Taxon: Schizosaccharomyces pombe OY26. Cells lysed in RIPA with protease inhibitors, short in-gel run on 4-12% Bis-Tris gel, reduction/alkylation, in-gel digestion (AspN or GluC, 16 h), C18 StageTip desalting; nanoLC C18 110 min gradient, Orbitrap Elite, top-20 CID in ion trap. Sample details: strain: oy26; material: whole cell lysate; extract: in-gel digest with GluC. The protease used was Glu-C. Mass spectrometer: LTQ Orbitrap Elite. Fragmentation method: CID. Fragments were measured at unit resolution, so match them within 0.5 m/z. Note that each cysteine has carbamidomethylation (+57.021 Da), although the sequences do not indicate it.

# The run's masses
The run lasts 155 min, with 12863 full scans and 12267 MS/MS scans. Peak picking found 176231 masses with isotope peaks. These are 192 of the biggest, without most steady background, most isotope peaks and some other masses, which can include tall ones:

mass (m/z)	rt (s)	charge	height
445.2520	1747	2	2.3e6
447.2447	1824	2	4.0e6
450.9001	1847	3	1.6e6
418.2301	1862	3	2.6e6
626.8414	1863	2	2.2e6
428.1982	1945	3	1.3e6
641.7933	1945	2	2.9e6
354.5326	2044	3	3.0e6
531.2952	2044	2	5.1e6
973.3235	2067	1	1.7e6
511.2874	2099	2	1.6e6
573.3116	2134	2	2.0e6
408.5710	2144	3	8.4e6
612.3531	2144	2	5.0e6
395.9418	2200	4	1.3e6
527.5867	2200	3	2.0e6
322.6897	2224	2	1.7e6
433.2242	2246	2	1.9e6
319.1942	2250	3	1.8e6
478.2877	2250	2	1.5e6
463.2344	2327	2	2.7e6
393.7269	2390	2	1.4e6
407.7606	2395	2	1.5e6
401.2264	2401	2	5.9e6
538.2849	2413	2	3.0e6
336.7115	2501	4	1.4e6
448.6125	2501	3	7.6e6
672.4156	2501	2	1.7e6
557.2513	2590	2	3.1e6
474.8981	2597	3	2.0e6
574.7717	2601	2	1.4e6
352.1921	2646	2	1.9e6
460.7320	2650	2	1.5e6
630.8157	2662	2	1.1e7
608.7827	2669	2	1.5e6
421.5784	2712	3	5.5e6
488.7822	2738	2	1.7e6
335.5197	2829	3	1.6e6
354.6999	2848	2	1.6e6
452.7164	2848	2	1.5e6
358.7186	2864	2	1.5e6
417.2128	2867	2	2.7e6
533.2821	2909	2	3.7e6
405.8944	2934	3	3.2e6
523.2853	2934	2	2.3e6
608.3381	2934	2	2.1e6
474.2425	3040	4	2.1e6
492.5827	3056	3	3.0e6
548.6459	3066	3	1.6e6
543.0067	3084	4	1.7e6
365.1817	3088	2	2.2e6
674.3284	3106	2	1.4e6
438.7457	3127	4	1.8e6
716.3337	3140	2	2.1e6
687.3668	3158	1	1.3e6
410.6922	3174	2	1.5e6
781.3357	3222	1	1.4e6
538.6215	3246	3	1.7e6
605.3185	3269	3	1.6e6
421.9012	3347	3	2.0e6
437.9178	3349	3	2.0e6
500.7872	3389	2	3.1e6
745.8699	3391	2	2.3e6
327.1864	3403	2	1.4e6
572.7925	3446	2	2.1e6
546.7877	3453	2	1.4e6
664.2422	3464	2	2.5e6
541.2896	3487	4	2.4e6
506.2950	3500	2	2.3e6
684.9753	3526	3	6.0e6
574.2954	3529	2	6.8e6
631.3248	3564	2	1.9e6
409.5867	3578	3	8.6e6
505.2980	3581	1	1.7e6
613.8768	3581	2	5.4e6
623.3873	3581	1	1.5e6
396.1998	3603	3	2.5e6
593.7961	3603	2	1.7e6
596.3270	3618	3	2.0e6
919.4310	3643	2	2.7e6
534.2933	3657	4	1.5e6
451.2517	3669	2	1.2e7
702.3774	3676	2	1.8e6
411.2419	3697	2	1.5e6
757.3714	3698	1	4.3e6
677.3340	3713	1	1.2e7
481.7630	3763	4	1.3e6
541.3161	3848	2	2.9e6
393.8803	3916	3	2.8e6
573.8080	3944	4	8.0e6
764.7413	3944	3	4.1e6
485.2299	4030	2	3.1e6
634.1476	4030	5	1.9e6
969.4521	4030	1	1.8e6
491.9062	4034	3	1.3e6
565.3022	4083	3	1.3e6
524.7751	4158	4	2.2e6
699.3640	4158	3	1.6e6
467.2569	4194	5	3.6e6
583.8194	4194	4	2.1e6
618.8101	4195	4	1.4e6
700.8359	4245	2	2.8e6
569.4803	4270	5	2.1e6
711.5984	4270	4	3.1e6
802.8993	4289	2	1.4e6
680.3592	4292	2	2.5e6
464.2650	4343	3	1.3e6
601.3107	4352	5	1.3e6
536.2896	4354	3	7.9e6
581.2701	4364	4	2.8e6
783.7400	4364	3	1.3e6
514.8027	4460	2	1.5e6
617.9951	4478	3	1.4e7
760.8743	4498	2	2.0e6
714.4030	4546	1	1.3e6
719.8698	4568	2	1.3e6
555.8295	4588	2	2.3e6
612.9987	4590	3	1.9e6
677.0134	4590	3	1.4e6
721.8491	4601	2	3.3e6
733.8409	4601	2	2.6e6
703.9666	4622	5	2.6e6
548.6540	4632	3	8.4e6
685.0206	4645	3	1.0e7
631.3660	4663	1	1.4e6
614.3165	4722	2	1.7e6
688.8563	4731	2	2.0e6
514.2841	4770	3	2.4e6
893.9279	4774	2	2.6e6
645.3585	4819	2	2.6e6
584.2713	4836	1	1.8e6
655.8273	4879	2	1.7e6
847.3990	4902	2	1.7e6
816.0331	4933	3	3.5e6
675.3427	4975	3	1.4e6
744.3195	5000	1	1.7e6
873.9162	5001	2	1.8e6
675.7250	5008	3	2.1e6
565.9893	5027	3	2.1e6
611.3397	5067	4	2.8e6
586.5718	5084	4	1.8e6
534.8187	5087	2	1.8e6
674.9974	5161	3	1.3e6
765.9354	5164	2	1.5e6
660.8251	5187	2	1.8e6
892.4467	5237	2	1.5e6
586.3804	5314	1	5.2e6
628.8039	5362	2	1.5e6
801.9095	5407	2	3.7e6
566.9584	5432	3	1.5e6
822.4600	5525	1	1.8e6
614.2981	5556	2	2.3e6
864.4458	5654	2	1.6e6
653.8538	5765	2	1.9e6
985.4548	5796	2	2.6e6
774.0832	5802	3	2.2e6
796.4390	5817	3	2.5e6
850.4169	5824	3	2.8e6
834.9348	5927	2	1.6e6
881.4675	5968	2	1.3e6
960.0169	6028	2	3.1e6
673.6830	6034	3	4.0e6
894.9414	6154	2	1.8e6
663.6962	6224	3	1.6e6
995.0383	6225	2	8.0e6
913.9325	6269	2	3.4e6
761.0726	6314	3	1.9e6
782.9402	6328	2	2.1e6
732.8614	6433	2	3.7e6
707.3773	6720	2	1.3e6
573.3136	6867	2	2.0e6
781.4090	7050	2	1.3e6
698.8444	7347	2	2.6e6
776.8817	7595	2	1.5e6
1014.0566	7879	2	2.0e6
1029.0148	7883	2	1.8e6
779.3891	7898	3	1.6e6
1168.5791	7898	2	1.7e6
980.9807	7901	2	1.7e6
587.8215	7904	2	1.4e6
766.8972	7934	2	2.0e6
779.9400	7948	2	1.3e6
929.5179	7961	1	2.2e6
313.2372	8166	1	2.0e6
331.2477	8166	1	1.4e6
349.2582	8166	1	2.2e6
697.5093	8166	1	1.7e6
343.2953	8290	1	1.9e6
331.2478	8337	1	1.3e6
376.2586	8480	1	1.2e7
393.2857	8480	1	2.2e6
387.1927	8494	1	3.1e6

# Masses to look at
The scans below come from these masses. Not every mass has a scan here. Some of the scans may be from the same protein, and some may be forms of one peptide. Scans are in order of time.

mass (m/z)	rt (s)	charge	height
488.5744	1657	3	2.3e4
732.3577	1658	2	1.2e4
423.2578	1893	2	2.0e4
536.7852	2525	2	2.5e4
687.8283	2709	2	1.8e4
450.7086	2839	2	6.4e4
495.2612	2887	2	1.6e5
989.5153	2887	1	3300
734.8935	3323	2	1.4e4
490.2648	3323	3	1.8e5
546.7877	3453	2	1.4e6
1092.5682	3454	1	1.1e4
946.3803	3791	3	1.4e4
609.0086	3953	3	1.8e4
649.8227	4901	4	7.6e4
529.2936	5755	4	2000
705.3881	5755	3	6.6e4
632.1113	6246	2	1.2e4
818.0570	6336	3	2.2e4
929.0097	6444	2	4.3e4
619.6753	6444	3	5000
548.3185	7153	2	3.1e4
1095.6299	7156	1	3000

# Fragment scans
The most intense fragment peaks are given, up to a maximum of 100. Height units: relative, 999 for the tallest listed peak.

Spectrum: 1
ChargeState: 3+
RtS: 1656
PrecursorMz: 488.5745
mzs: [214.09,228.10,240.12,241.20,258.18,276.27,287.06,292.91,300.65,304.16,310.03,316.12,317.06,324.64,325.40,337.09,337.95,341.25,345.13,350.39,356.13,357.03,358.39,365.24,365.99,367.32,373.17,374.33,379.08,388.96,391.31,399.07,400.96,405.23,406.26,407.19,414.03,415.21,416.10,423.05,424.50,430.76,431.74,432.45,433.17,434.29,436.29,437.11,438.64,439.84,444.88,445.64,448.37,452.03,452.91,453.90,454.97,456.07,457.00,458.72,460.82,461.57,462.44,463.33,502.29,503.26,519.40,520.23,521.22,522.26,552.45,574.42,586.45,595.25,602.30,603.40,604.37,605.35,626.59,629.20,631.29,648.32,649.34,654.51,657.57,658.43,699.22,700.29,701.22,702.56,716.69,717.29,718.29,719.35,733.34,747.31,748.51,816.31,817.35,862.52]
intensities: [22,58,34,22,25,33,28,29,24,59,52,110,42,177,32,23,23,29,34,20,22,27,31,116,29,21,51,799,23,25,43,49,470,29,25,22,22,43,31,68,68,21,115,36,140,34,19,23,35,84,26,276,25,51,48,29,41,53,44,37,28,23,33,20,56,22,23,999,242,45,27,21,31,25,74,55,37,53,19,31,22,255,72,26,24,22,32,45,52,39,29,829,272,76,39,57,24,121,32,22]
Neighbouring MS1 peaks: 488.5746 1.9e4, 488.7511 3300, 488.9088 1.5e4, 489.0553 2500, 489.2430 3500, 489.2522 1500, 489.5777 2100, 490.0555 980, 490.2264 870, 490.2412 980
Best hit: RTSQEDVKSERE
Estimated confidence: high
From: Nucleolar protein 12 (nop12, O13741)
Fragment assignments: 258.18 is b2; 304.16 is y2; 324.64 is y5^2; 345.13 is b3; 365.24 is y6-H2O^2; 374.33 is y6^2; 431.74 is y7^2; 433.17 is y3; 434.29 is y3 isotope; 439.84 is b11^3; 520.23 is y4; 521.22 is y4 isotope; 602.30 is b5; 648.32 is y5; 649.34 is y5 isotope; 717.29 is b6; 718.29 is b6 isotope; 816.31 is b7; 817.35 is b7 isotope

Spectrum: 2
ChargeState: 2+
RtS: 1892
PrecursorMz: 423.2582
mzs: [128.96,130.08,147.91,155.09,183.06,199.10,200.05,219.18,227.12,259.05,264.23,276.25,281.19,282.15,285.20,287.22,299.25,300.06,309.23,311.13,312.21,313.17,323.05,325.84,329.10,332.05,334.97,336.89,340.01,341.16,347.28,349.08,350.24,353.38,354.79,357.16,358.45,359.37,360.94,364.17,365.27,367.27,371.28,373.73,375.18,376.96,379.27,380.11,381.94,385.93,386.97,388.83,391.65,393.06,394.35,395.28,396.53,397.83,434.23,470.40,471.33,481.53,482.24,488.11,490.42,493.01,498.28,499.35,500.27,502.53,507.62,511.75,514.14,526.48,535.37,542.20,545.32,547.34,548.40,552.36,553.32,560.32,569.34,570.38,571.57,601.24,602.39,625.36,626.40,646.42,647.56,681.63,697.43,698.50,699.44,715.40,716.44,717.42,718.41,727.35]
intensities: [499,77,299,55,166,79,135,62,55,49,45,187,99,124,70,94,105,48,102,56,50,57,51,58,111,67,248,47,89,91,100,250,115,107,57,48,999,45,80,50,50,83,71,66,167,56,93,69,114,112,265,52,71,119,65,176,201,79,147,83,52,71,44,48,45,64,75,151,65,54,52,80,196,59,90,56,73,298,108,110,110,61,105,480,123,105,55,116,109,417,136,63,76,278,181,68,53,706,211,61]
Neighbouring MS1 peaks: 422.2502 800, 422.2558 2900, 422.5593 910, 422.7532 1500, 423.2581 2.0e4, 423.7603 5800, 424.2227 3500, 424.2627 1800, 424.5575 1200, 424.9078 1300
Best hit: KAVLSAKE
Estimated confidence: high
From: N-terminal acetyltransferase B complex subunit arm1 (arm1, Q9Y809)
Fragment assignments: 183.06 is b2-NH3; 200.05 is b2; 276.25 is y2; 281.19 is b3-H2O; 282.15 is b3-NH3; 299.25 is b3; 347.28 is y3; 394.35 is b4-H2O; 395.28 is b4-NH3; 434.23 is y4; 499.35 is b5; 500.27 is b5 isotope; 547.34 is y5; 548.40 is y5 isotope; 552.36 is b6-H2O; 570.38 is b6; 571.57 is b6 isotope; 646.42 is y6; 647.56 is y6 isotope; 698.50 is b7; 717.42 is y7; 718.41 is y7 isotope

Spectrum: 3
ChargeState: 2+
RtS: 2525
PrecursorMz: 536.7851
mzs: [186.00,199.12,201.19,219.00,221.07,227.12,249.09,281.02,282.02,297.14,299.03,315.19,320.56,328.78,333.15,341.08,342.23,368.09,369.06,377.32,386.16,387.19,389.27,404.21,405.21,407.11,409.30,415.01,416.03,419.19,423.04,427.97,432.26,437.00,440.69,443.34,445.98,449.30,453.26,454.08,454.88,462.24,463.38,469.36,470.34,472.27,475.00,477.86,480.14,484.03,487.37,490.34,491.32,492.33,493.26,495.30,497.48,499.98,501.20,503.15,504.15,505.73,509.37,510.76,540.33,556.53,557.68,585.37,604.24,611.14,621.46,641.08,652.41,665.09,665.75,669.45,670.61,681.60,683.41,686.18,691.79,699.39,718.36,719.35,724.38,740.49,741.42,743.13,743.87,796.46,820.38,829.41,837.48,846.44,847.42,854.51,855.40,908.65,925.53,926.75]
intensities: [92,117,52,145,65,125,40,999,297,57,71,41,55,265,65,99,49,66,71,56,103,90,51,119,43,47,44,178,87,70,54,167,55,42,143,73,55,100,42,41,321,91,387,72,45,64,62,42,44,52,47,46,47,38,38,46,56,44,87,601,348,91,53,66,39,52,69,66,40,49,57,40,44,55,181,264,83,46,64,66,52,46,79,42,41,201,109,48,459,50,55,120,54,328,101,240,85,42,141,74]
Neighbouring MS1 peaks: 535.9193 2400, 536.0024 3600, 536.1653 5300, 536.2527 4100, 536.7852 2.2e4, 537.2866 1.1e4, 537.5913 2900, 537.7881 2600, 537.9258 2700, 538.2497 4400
Best hit: LLKNAEANAE
Estimated confidence: high
From: Large ribosomal subunit protein uL22A (rpl1701, O14339) (or a close relative)
Fragment assignments: 199.12 is a2; 219.00 is y2; 227.12 is b2; 315.19 is y3-H2O; 333.15 is y3; 386.16 is y4-H2O; 404.21 is y4; 405.21 is y4 isotope; 427.97 is b8^2; 463.38 is b9^2; 469.36 is b4; 540.33 is b5; 604.24 is y6; 652.41 is b6-NH3; 669.45 is b6; 670.61 is b6 isotope; 718.36 is y7; 719.35 is y7 isotope; 740.49 is b7; 741.42 is b7 isotope; 829.41 is y8-NH3; 837.48 is b8-NH3; 846.44 is y8; 847.42 is y8 isotope; 854.51 is b8; 855.40 is b8 isotope; 925.53 is b9

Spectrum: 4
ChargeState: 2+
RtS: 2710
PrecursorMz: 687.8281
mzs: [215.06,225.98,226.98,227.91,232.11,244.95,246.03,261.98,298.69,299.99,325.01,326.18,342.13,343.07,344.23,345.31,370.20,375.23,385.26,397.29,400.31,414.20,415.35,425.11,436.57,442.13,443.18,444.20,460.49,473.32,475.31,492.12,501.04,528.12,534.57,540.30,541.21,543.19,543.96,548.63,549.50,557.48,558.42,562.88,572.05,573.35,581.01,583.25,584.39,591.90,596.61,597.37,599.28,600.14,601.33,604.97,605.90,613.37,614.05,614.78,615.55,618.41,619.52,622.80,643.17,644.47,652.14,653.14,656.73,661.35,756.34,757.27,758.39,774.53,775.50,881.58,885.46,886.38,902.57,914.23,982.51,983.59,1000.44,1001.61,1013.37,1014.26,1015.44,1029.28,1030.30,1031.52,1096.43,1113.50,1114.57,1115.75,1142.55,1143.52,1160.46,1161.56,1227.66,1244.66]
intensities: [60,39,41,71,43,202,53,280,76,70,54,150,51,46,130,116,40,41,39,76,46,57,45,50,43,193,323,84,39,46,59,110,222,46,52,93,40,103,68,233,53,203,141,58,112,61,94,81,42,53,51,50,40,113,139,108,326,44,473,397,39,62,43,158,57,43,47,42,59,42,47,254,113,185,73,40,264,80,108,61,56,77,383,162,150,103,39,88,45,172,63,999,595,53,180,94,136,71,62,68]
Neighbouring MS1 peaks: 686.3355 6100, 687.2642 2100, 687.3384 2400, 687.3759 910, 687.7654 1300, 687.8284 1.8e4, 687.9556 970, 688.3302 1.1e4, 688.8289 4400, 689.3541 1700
Best hit: ITEEQRQDINE
Estimated confidence: high
From: Cell division control protein 31 (cdc31, O74435)
Fragment assignments: 215.06 is b2; 261.98 is y2; 326.18 is b3-H2O; 344.23 is b3; 375.23 is y3; 443.18 is b7^2; 557.48 is b9^2; 581.01 is y9^2; 583.25 is b5-H2O; 584.39 is b5-H2O isotope; 600.14 is y5-H2O; 601.33 is b5; 614.78 is b10^2; 756.34 is y6-H2O; 757.27 is b6; 758.39 is b6 isotope; 774.53 is y6; 775.50 is y6 isotope; 885.46 is b7; 886.38 is b7 isotope; 902.57 is y7; 982.51 is b8-H2O; 1000.44 is b8; 1001.61 is b8 isotope; 1013.37 is y8-H2O; 1014.26 is y8-H2O isotope; 1031.52 is y8; 1096.43 is b9-NH3; 1113.50 is b9; 1114.57 is b9 isotope; 1142.55 is y9-H2O; 1143.52 is y9-H2O isotope; 1160.46 is y9; 1161.56 is y9 isotope; 1227.66 is b10

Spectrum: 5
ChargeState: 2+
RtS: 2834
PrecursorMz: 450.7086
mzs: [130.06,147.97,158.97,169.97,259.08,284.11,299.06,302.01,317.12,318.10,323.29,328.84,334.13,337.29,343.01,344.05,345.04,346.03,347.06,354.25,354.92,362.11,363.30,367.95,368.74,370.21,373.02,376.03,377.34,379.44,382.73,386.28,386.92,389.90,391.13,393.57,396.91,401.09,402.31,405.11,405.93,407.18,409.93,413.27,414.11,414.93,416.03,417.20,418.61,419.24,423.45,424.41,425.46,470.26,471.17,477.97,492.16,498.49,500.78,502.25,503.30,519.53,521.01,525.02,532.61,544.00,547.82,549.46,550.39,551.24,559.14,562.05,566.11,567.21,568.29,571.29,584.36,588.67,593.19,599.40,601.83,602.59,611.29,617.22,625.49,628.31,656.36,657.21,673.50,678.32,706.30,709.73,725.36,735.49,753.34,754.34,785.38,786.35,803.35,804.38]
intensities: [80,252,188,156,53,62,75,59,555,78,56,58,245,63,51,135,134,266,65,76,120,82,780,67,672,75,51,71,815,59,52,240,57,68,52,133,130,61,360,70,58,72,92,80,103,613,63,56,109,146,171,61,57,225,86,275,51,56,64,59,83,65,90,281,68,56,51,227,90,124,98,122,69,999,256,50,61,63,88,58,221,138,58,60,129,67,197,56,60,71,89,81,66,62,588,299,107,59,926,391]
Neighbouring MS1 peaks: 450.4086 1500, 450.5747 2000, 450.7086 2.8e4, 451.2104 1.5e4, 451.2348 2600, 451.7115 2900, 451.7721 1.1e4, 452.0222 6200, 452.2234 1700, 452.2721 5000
Best hit: PPKEDWE
Estimated confidence: medium
From: 26S proteasome regulatory subunit 7 homolog (rpt1, O42931), if the peptide is right
Fragment assignments: 130.06 is y1-H2O; 147.97 is y1; 158.97 is imm(W); 323.29 is b3; 334.13 is y2; 377.34 is b6^2; 402.31 is y6^2; 567.21 is b5; 568.29 is b5 isotope; 706.30 is y5; 725.36 is a6; 753.34 is b6; 754.34 is b6 isotope; 785.38 is y6-H2O; 803.35 is y6; 804.38 is y6 isotope

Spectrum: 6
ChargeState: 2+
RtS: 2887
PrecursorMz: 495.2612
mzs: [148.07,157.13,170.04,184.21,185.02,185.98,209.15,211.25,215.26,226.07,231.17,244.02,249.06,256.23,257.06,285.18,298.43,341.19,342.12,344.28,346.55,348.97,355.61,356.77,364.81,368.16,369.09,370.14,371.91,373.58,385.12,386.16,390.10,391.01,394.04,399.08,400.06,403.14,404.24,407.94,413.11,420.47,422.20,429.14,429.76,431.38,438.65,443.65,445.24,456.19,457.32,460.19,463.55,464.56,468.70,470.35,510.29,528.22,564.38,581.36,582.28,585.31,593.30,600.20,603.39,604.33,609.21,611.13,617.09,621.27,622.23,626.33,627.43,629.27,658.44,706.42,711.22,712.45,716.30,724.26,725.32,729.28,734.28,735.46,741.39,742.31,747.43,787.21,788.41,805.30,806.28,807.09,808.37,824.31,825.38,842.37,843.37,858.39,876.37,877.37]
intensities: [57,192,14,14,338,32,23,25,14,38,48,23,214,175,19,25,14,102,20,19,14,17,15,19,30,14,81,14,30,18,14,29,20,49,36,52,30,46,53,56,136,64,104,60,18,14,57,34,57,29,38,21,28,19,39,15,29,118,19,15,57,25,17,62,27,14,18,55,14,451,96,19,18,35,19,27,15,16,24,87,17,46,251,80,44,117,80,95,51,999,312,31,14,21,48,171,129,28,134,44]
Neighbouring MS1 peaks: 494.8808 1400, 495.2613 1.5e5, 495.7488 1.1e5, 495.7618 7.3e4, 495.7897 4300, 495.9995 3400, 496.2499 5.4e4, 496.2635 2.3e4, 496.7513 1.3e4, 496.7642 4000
Best hit: LAAIKEDTE
Estimated confidence: high
From: 26S proteasome regulatory subunit 7 homolog (rpt1, O42931)
Fragment assignments: 148.07 is y1; 157.13 is a2; 185.02 is b2; 249.06 is y2; 256.23 is b3; 341.19 is a4; 369.09 is b4; 370.14 is b4 isotope; 621.27 is y5; 622.23 is y5 isotope; 716.30 is y6-H2O; 724.26 is b7-NH3; 725.32 is b7-NH3 isotope; 734.28 is y6; 735.46 is y6 isotope; 741.39 is b7; 805.30 is y7; 806.28 is y7 isotope; 824.31 is b8-H2O; 825.38 is b8-NH3; 842.37 is b8; 858.39 is y8-H2O; 876.37 is y8; 877.37 is y8 isotope

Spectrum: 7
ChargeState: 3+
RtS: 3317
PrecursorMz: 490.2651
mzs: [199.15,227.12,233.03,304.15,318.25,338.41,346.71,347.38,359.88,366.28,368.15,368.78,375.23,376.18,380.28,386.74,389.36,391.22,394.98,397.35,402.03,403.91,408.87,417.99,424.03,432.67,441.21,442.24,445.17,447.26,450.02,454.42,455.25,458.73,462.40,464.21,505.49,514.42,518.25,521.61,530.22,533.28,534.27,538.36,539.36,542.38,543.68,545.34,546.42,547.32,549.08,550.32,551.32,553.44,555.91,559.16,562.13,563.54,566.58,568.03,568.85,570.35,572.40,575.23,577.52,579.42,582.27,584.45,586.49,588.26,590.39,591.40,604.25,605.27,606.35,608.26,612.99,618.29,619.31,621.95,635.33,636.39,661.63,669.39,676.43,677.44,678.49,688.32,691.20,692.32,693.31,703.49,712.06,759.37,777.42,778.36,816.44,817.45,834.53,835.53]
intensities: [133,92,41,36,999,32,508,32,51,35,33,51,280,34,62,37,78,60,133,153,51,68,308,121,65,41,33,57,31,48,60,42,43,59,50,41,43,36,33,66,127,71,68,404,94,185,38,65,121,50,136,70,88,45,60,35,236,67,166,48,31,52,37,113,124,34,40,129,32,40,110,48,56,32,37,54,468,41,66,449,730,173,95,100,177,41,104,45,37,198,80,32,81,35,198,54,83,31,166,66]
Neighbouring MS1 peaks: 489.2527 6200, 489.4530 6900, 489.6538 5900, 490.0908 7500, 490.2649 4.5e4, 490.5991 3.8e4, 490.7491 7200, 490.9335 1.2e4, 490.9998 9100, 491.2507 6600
Best hit: LLKSYATGPYARE
Estimated confidence: high
From: 26S proteasome regulatory subunit 7 homolog (rpt1, O42931)
Fragment assignments: 199.15 is a2; 227.12 is b2; 304.15 is y2; 318.25 is y5^2; 346.71 is y6^2; 375.23 is y3; 376.18 is y3 isotope; 397.35 is y7^2; 408.87 is b8-H2O^2; 417.99 is b8^2; 442.24 is b4; 538.36 is y4; 539.36 is y4 isotope; 612.99 is y11-H2O^2; 621.95 is y11^2; 635.33 is y5; 636.39 is y5 isotope; 661.63 is b12^2; 669.39 is y12-H2O^2; 676.43 is b6; 677.44 is b6 isotope; 678.49 is y12^2; 692.32 is y6; 693.31 is y6 isotope; 777.42 is b7; 778.36 is b7 isotope; 816.44 is b8-H2O; 834.53 is b8; 835.53 is b8 isotope

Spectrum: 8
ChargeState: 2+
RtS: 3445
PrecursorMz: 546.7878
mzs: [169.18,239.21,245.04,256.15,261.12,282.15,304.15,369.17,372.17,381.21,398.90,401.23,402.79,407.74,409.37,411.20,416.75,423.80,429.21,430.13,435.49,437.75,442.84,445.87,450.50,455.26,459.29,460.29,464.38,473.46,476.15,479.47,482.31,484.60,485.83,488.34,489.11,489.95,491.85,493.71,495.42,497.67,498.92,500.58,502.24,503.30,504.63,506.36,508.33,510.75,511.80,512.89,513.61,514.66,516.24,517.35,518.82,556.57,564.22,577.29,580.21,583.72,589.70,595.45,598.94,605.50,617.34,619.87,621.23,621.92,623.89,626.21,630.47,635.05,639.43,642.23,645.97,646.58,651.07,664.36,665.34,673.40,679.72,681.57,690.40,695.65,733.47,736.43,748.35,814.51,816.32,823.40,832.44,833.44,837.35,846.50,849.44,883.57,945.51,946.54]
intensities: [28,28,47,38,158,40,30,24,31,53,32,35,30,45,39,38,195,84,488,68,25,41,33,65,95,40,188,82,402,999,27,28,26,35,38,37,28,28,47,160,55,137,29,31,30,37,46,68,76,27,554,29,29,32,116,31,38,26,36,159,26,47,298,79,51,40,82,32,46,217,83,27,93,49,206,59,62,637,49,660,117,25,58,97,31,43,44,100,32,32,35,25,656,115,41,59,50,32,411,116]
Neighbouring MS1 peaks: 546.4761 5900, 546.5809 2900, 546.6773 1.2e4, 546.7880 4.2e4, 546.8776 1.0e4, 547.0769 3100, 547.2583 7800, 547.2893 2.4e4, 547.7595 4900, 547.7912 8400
Best hit: VRYSASPALE
Estimated confidence: high
From: Large ribosomal subunit protein uL22A (rpl1701, O14339)
Fragment assignments: 239.21 is b2-NH3; 256.15 is b2; 261.12 is y2; 401.23 is b3-H2O; 411.20 is y4-H2O; 416.75 is b8^2; 429.21 is y4; 430.13 is y4 isotope; 473.46 is b9^2; 506.36 is b4; 516.24 is y5; 517.35 is y5 isotope; 577.29 is b5; 664.36 is b6; 665.34 is b6 isotope; 832.44 is b8; 833.44 is b8 isotope; 837.35 is y8; 945.51 is b9; 946.54 is b9 isotope

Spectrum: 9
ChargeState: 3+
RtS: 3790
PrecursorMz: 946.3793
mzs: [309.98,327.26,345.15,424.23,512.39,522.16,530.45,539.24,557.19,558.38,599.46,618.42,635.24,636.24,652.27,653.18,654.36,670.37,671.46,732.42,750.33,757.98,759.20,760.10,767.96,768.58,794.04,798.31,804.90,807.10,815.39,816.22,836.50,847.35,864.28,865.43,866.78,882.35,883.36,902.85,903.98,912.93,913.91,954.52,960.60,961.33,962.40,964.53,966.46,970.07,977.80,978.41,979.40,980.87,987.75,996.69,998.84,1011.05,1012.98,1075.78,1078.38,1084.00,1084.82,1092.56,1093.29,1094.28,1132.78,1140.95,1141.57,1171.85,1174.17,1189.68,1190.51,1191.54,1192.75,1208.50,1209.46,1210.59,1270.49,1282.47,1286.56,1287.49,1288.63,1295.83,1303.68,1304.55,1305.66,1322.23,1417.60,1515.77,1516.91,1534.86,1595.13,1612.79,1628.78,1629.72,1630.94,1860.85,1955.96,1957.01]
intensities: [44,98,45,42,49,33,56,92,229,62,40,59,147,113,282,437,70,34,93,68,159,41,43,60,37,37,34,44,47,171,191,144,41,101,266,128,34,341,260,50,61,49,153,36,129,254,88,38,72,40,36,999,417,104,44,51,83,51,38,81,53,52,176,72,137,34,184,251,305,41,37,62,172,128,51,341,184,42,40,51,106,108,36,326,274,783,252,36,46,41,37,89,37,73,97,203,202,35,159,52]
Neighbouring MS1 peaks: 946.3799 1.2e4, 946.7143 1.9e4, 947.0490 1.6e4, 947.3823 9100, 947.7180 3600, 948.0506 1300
Best hit: none found

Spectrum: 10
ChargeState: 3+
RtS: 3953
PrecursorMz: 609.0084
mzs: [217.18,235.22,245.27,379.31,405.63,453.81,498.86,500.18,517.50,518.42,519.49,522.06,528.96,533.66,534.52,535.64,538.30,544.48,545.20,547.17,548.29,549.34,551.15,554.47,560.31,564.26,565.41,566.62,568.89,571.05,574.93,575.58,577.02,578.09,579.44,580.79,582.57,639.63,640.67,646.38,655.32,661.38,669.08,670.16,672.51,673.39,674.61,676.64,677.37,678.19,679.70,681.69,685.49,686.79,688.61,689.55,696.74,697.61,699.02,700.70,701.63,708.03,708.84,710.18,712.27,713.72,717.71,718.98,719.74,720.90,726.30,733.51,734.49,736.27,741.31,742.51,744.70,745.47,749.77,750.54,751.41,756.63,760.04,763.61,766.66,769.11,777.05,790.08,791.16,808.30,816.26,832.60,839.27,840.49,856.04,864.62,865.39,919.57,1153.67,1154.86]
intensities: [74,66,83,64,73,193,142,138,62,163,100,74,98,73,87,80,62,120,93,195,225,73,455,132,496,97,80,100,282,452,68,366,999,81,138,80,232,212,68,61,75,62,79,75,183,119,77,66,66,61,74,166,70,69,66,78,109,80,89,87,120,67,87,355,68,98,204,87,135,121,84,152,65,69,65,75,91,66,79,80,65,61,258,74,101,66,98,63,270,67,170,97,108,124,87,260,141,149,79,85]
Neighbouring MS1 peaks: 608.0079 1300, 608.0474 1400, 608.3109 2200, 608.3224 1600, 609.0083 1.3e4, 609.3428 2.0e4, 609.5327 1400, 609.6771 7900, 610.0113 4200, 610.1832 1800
Best hit: not identified

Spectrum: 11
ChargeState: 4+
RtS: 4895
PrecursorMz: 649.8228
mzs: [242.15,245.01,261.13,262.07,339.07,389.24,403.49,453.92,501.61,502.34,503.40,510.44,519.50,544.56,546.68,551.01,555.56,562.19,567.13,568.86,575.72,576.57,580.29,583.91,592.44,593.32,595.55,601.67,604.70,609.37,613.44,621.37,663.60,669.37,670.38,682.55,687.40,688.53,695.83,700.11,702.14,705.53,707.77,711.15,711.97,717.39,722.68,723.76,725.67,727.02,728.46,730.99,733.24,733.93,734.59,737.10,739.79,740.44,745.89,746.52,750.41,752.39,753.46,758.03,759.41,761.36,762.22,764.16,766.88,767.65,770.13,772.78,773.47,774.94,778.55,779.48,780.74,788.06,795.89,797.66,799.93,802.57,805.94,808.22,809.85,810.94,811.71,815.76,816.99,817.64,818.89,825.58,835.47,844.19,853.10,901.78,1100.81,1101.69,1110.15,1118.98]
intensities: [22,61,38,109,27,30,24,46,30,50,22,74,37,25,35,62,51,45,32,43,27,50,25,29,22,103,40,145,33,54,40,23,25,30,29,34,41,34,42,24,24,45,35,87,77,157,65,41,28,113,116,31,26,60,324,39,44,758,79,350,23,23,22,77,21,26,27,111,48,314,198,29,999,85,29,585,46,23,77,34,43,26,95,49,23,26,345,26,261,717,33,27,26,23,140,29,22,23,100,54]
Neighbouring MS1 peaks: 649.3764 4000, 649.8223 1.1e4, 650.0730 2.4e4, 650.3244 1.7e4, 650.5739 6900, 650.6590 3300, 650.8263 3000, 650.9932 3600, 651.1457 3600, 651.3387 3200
Best hit: unknown

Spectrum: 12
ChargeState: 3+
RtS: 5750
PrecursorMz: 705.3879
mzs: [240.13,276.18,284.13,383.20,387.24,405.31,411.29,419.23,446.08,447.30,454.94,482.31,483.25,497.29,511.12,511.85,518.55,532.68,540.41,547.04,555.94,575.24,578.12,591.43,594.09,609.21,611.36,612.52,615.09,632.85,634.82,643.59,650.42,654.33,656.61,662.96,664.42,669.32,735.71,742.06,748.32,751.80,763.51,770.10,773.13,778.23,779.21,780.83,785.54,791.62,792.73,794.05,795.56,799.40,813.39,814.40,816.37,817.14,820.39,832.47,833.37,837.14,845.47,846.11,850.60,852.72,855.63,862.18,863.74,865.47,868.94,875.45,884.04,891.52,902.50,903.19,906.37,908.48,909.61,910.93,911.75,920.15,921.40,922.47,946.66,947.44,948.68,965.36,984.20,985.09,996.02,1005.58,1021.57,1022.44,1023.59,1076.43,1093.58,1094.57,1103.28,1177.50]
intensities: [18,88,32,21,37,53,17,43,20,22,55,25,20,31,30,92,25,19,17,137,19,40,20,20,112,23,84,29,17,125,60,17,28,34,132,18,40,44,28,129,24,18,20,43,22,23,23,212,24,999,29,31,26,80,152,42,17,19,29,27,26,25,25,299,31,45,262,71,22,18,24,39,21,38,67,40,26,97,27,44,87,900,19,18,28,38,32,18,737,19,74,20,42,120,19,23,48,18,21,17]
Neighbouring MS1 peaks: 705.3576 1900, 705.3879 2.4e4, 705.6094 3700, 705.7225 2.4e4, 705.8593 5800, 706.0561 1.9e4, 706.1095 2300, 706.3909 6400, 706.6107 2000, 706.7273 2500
Best hit: VQAKIAPSLLAGDFANLEKE
Estimated confidence: high
From: Ribulose-phosphate 3-epimerase (SPAC31G5.05c, O14105)
Fragment assignments: 276.18 is y2; 405.31 is y3; 547.04 is b11^2; 611.36 is b6; 612.52 is b6 isotope; 632.85 is b13^2; 656.61 is b19^3; 742.06 is b15^2; 795.56 is b8; 855.63 is b17^2; 891.52 is b9-NH3; 908.48 is b9 or y17^2; 920.15 is b18^2; 947.44 is y8-H2O; 984.20 is b19^2; 1021.57 is b10; 1022.44 is y9; 1023.59 is y9 isotope; 1093.58 is y10; 1094.57 is y10 isotope

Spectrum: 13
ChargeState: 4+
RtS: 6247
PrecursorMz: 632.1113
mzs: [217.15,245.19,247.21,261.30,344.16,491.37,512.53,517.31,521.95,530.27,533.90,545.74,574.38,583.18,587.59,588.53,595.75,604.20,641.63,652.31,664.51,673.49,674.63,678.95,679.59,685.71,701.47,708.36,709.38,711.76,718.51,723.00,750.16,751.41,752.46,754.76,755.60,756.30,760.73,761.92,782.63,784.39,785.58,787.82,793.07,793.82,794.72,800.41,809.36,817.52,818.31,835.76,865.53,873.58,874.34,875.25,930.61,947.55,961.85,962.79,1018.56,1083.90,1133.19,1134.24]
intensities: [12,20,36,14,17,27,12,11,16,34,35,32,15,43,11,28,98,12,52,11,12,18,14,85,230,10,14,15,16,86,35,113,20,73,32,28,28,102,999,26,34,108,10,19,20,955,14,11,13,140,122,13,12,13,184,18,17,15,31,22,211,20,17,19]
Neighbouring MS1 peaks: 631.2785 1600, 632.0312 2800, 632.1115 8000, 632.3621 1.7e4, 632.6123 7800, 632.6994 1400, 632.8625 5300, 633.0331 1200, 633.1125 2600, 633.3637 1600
Best hit: KGMLVGCALKPKTPVEVILPFVE
Estimated confidence: fairly high
From: Ribulose-phosphate 3-epimerase (SPAC31G5.05c, O14105)
Fragment assignments: 247.21 is y2; 491.37 is y4; 711.76 is b20^3; 760.73 is b21^3; 793.82 is b22^3; 817.52 is b8; 1018.56 is b19^2

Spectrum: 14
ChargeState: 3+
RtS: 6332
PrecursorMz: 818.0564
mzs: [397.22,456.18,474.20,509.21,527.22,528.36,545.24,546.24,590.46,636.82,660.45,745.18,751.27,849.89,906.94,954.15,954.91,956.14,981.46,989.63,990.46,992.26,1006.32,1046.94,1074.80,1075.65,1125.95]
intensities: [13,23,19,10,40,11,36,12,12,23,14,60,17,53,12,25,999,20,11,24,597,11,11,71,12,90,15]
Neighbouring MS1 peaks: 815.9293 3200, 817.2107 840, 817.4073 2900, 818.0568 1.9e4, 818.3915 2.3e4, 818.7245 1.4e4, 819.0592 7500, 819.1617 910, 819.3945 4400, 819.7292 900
Best hit: SDTGLAPISFWDVAADRQRMSE
Estimated confidence: fairly high
From: 26S proteasome regulatory subunit 7 homolog (rpt1, O42931)
Fragment assignments: 456.18 is b5-H2O; 527.22 is b6-H2O; 528.36 is b6-H2O isotope; 545.24 is b6; 546.24 is b6 isotope; 954.91 is y16^2; 989.63 is b10; 990.46 is y17^2; 1046.94 is y18^2

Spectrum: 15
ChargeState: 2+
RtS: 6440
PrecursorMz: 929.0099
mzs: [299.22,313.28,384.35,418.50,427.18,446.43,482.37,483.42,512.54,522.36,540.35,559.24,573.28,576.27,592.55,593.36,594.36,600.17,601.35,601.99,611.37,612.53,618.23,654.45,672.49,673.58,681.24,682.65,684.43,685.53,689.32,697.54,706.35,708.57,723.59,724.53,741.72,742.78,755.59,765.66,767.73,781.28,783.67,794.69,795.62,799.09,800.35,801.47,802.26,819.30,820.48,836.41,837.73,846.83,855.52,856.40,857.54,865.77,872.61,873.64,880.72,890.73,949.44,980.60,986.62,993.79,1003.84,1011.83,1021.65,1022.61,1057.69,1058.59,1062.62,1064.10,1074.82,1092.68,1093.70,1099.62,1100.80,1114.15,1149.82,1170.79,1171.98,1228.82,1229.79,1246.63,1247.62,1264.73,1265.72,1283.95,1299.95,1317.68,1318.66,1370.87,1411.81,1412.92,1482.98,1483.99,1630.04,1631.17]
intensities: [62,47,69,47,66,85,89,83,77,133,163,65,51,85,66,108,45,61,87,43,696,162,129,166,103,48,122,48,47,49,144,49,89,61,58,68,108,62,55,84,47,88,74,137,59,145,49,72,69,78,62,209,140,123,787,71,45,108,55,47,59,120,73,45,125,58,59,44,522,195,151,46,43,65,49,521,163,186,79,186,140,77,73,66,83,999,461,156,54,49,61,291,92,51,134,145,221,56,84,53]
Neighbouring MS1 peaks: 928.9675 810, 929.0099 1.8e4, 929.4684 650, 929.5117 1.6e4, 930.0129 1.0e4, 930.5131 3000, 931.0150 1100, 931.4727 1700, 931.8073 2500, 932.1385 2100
Relative to scan 12, the neutral mass is about 257.14 Da lighter. Shared peaks include that scan's b6, b10 and b17^2. Moved by the same mass: scan 12's y10 to 836.41 (y8 here).
Best hit: VQAKIAPSLLAGDFANLE
Estimated confidence: high
From: Ribulose-phosphate 3-epimerase (SPAC31G5.05c, O14105)
Fragment assignments: 299.22 is b3; 427.18 is b4; 522.36 is b5-H2O; 540.35 is b5; 576.27 is y5-NH3; 593.36 is b6-H2O or y5; 611.37 is b6; 612.53 is b6 isotope; 708.57 is b7; 799.09 is b16^2; 819.30 is y8-NH3; 836.41 is y8; 855.52 is b17^2; 949.44 is y9; 1021.65 is b10; 1022.61 is b10 isotope; 1062.62 is y10; 1074.82 is b11-H2O; 1092.68 is b11; 1093.70 is b11 isotope; 1149.82 is b12; 1246.63 is y12; 1247.62 is y12 isotope; 1264.73 is b13; 1265.72 is b13 isotope; 1317.68 is y13; 1318.66 is y13 isotope; 1411.81 is b14; 1412.92 is b14 isotope; 1482.98 is b15; 1483.99 is b15 isotope; 1630.04 is y16; 1631.17 is y16 isotope

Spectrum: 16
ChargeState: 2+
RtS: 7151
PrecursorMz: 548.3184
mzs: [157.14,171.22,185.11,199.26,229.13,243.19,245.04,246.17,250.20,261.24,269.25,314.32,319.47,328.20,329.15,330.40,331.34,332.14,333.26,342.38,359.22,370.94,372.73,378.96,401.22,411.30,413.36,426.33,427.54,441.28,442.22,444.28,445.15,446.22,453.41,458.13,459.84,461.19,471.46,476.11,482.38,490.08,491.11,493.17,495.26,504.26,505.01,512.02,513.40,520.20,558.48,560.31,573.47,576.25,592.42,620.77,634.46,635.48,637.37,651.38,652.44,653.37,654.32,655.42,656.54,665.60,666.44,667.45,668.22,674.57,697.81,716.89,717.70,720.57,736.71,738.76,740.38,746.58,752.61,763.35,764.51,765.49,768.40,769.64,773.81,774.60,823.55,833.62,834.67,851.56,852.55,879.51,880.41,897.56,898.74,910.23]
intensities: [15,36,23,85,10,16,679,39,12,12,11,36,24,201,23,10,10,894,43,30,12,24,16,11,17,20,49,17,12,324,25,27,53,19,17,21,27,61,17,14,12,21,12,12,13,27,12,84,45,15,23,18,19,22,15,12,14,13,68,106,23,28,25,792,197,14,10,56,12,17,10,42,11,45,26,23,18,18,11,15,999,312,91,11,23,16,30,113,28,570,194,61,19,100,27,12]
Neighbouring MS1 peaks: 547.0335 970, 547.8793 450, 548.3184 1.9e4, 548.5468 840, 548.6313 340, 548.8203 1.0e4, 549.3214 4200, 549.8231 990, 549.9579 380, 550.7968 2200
Best hit: VVELPLLSPE
Estimated confidence: high
From: 26S proteasome regulatory subunit 7 homolog (rpt1, O42931)
Fragment assignments: 171.22 is a2; 199.26 is b2; 245.04 is y2; 328.20 is b3; 332.14 is y3; 413.36 is a4; 441.28 is b4; 442.22 is b4 isotope; 445.15 is y4; 446.22 is y4 isotope; 637.37 is y6-H2O; 651.38 is b6; 652.44 is b6 isotope; 655.42 is y6; 656.54 is y6 isotope; 764.51 is b7; 765.49 is b7 isotope; 768.40 is y7; 823.55 is a8; 833.62 is b8-H2O; 834.67 is b8-H2O isotope; 851.56 is b8; 852.55 is b8 isotope; 879.51 is y8-H2O; 880.41 is y8-H2O isotope; 897.56 is y8; 898.74 is y8 isotope

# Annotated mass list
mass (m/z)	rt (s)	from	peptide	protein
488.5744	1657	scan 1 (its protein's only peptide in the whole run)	RTSQEDVKSERE	nop12 (rests on one peptide)
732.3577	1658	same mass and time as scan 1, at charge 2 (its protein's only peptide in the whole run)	RTSQEDVKSERE	nop12 (rests on one peptide)
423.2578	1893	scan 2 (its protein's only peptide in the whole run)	KAVLSAKE	arm1 (rests on one peptide)
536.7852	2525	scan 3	LLKNAEANAE	rpl1701 (or a close relative)
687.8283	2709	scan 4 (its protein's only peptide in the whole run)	ITEEQRQDINE	cdc31 (rests on one peptide)
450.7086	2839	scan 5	PPKEDWE (uncertain)	rpt1, if the peptide is right
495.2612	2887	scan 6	LAAIKEDTE	rpt1
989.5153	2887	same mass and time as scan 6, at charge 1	LAAIKEDTE	rpt1
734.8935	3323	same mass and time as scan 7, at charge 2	LLKSYATGPYARE	rpt1
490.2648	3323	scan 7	LLKSYATGPYARE	rpt1
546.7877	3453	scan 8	VRYSASPALE	rpl1701
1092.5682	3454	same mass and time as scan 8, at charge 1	VRYSASPALE	rpl1701
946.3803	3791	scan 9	unknown	-
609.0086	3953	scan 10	unknown	-
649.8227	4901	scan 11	unknown	-
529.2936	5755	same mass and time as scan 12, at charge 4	VQAKIAPSLLAGDFANLEKE	SPAC31G5.05c
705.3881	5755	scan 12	VQAKIAPSLLAGDFANLEKE	SPAC31G5.05c
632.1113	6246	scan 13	KGMLVGCALKPKTPVEVILPFVE	SPAC31G5.05c
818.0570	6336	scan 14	SDTGLAPISFWDVAADRQRMSE	rpt1
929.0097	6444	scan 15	VQAKIAPSLLAGDFANLE	SPAC31G5.05c
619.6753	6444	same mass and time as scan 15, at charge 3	VQAKIAPSLLAGDFANLE	SPAC31G5.05c
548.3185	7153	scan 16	VVELPLLSPE	rpt1
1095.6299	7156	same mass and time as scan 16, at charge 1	VVELPLLSPE	rpt1

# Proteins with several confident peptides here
- Scans 3 and 8: 2 peptides of Large ribosomal subunit protein uL22A (rpl1701, O14339). These scans cover residues 2-11 and 94-103 of its 187 residues. 1 of the peptides could also come from a close relative.
- Scans 6, 7, 14 and 16: 4 peptides of 26S proteasome regulatory subunit 7 homolog (rpt1, O42931). These scans cover residues 34-55, 70-91 and 194-203 of its 438 residues. Scan 5 may belong here too.
- Scans 12, 13 and 15: 3 peptides of Ribulose-phosphate 3-epimerase (SPAC31G5.05c, O14105). These scans cover residues 2-21 and 111-133 of its 228 residues.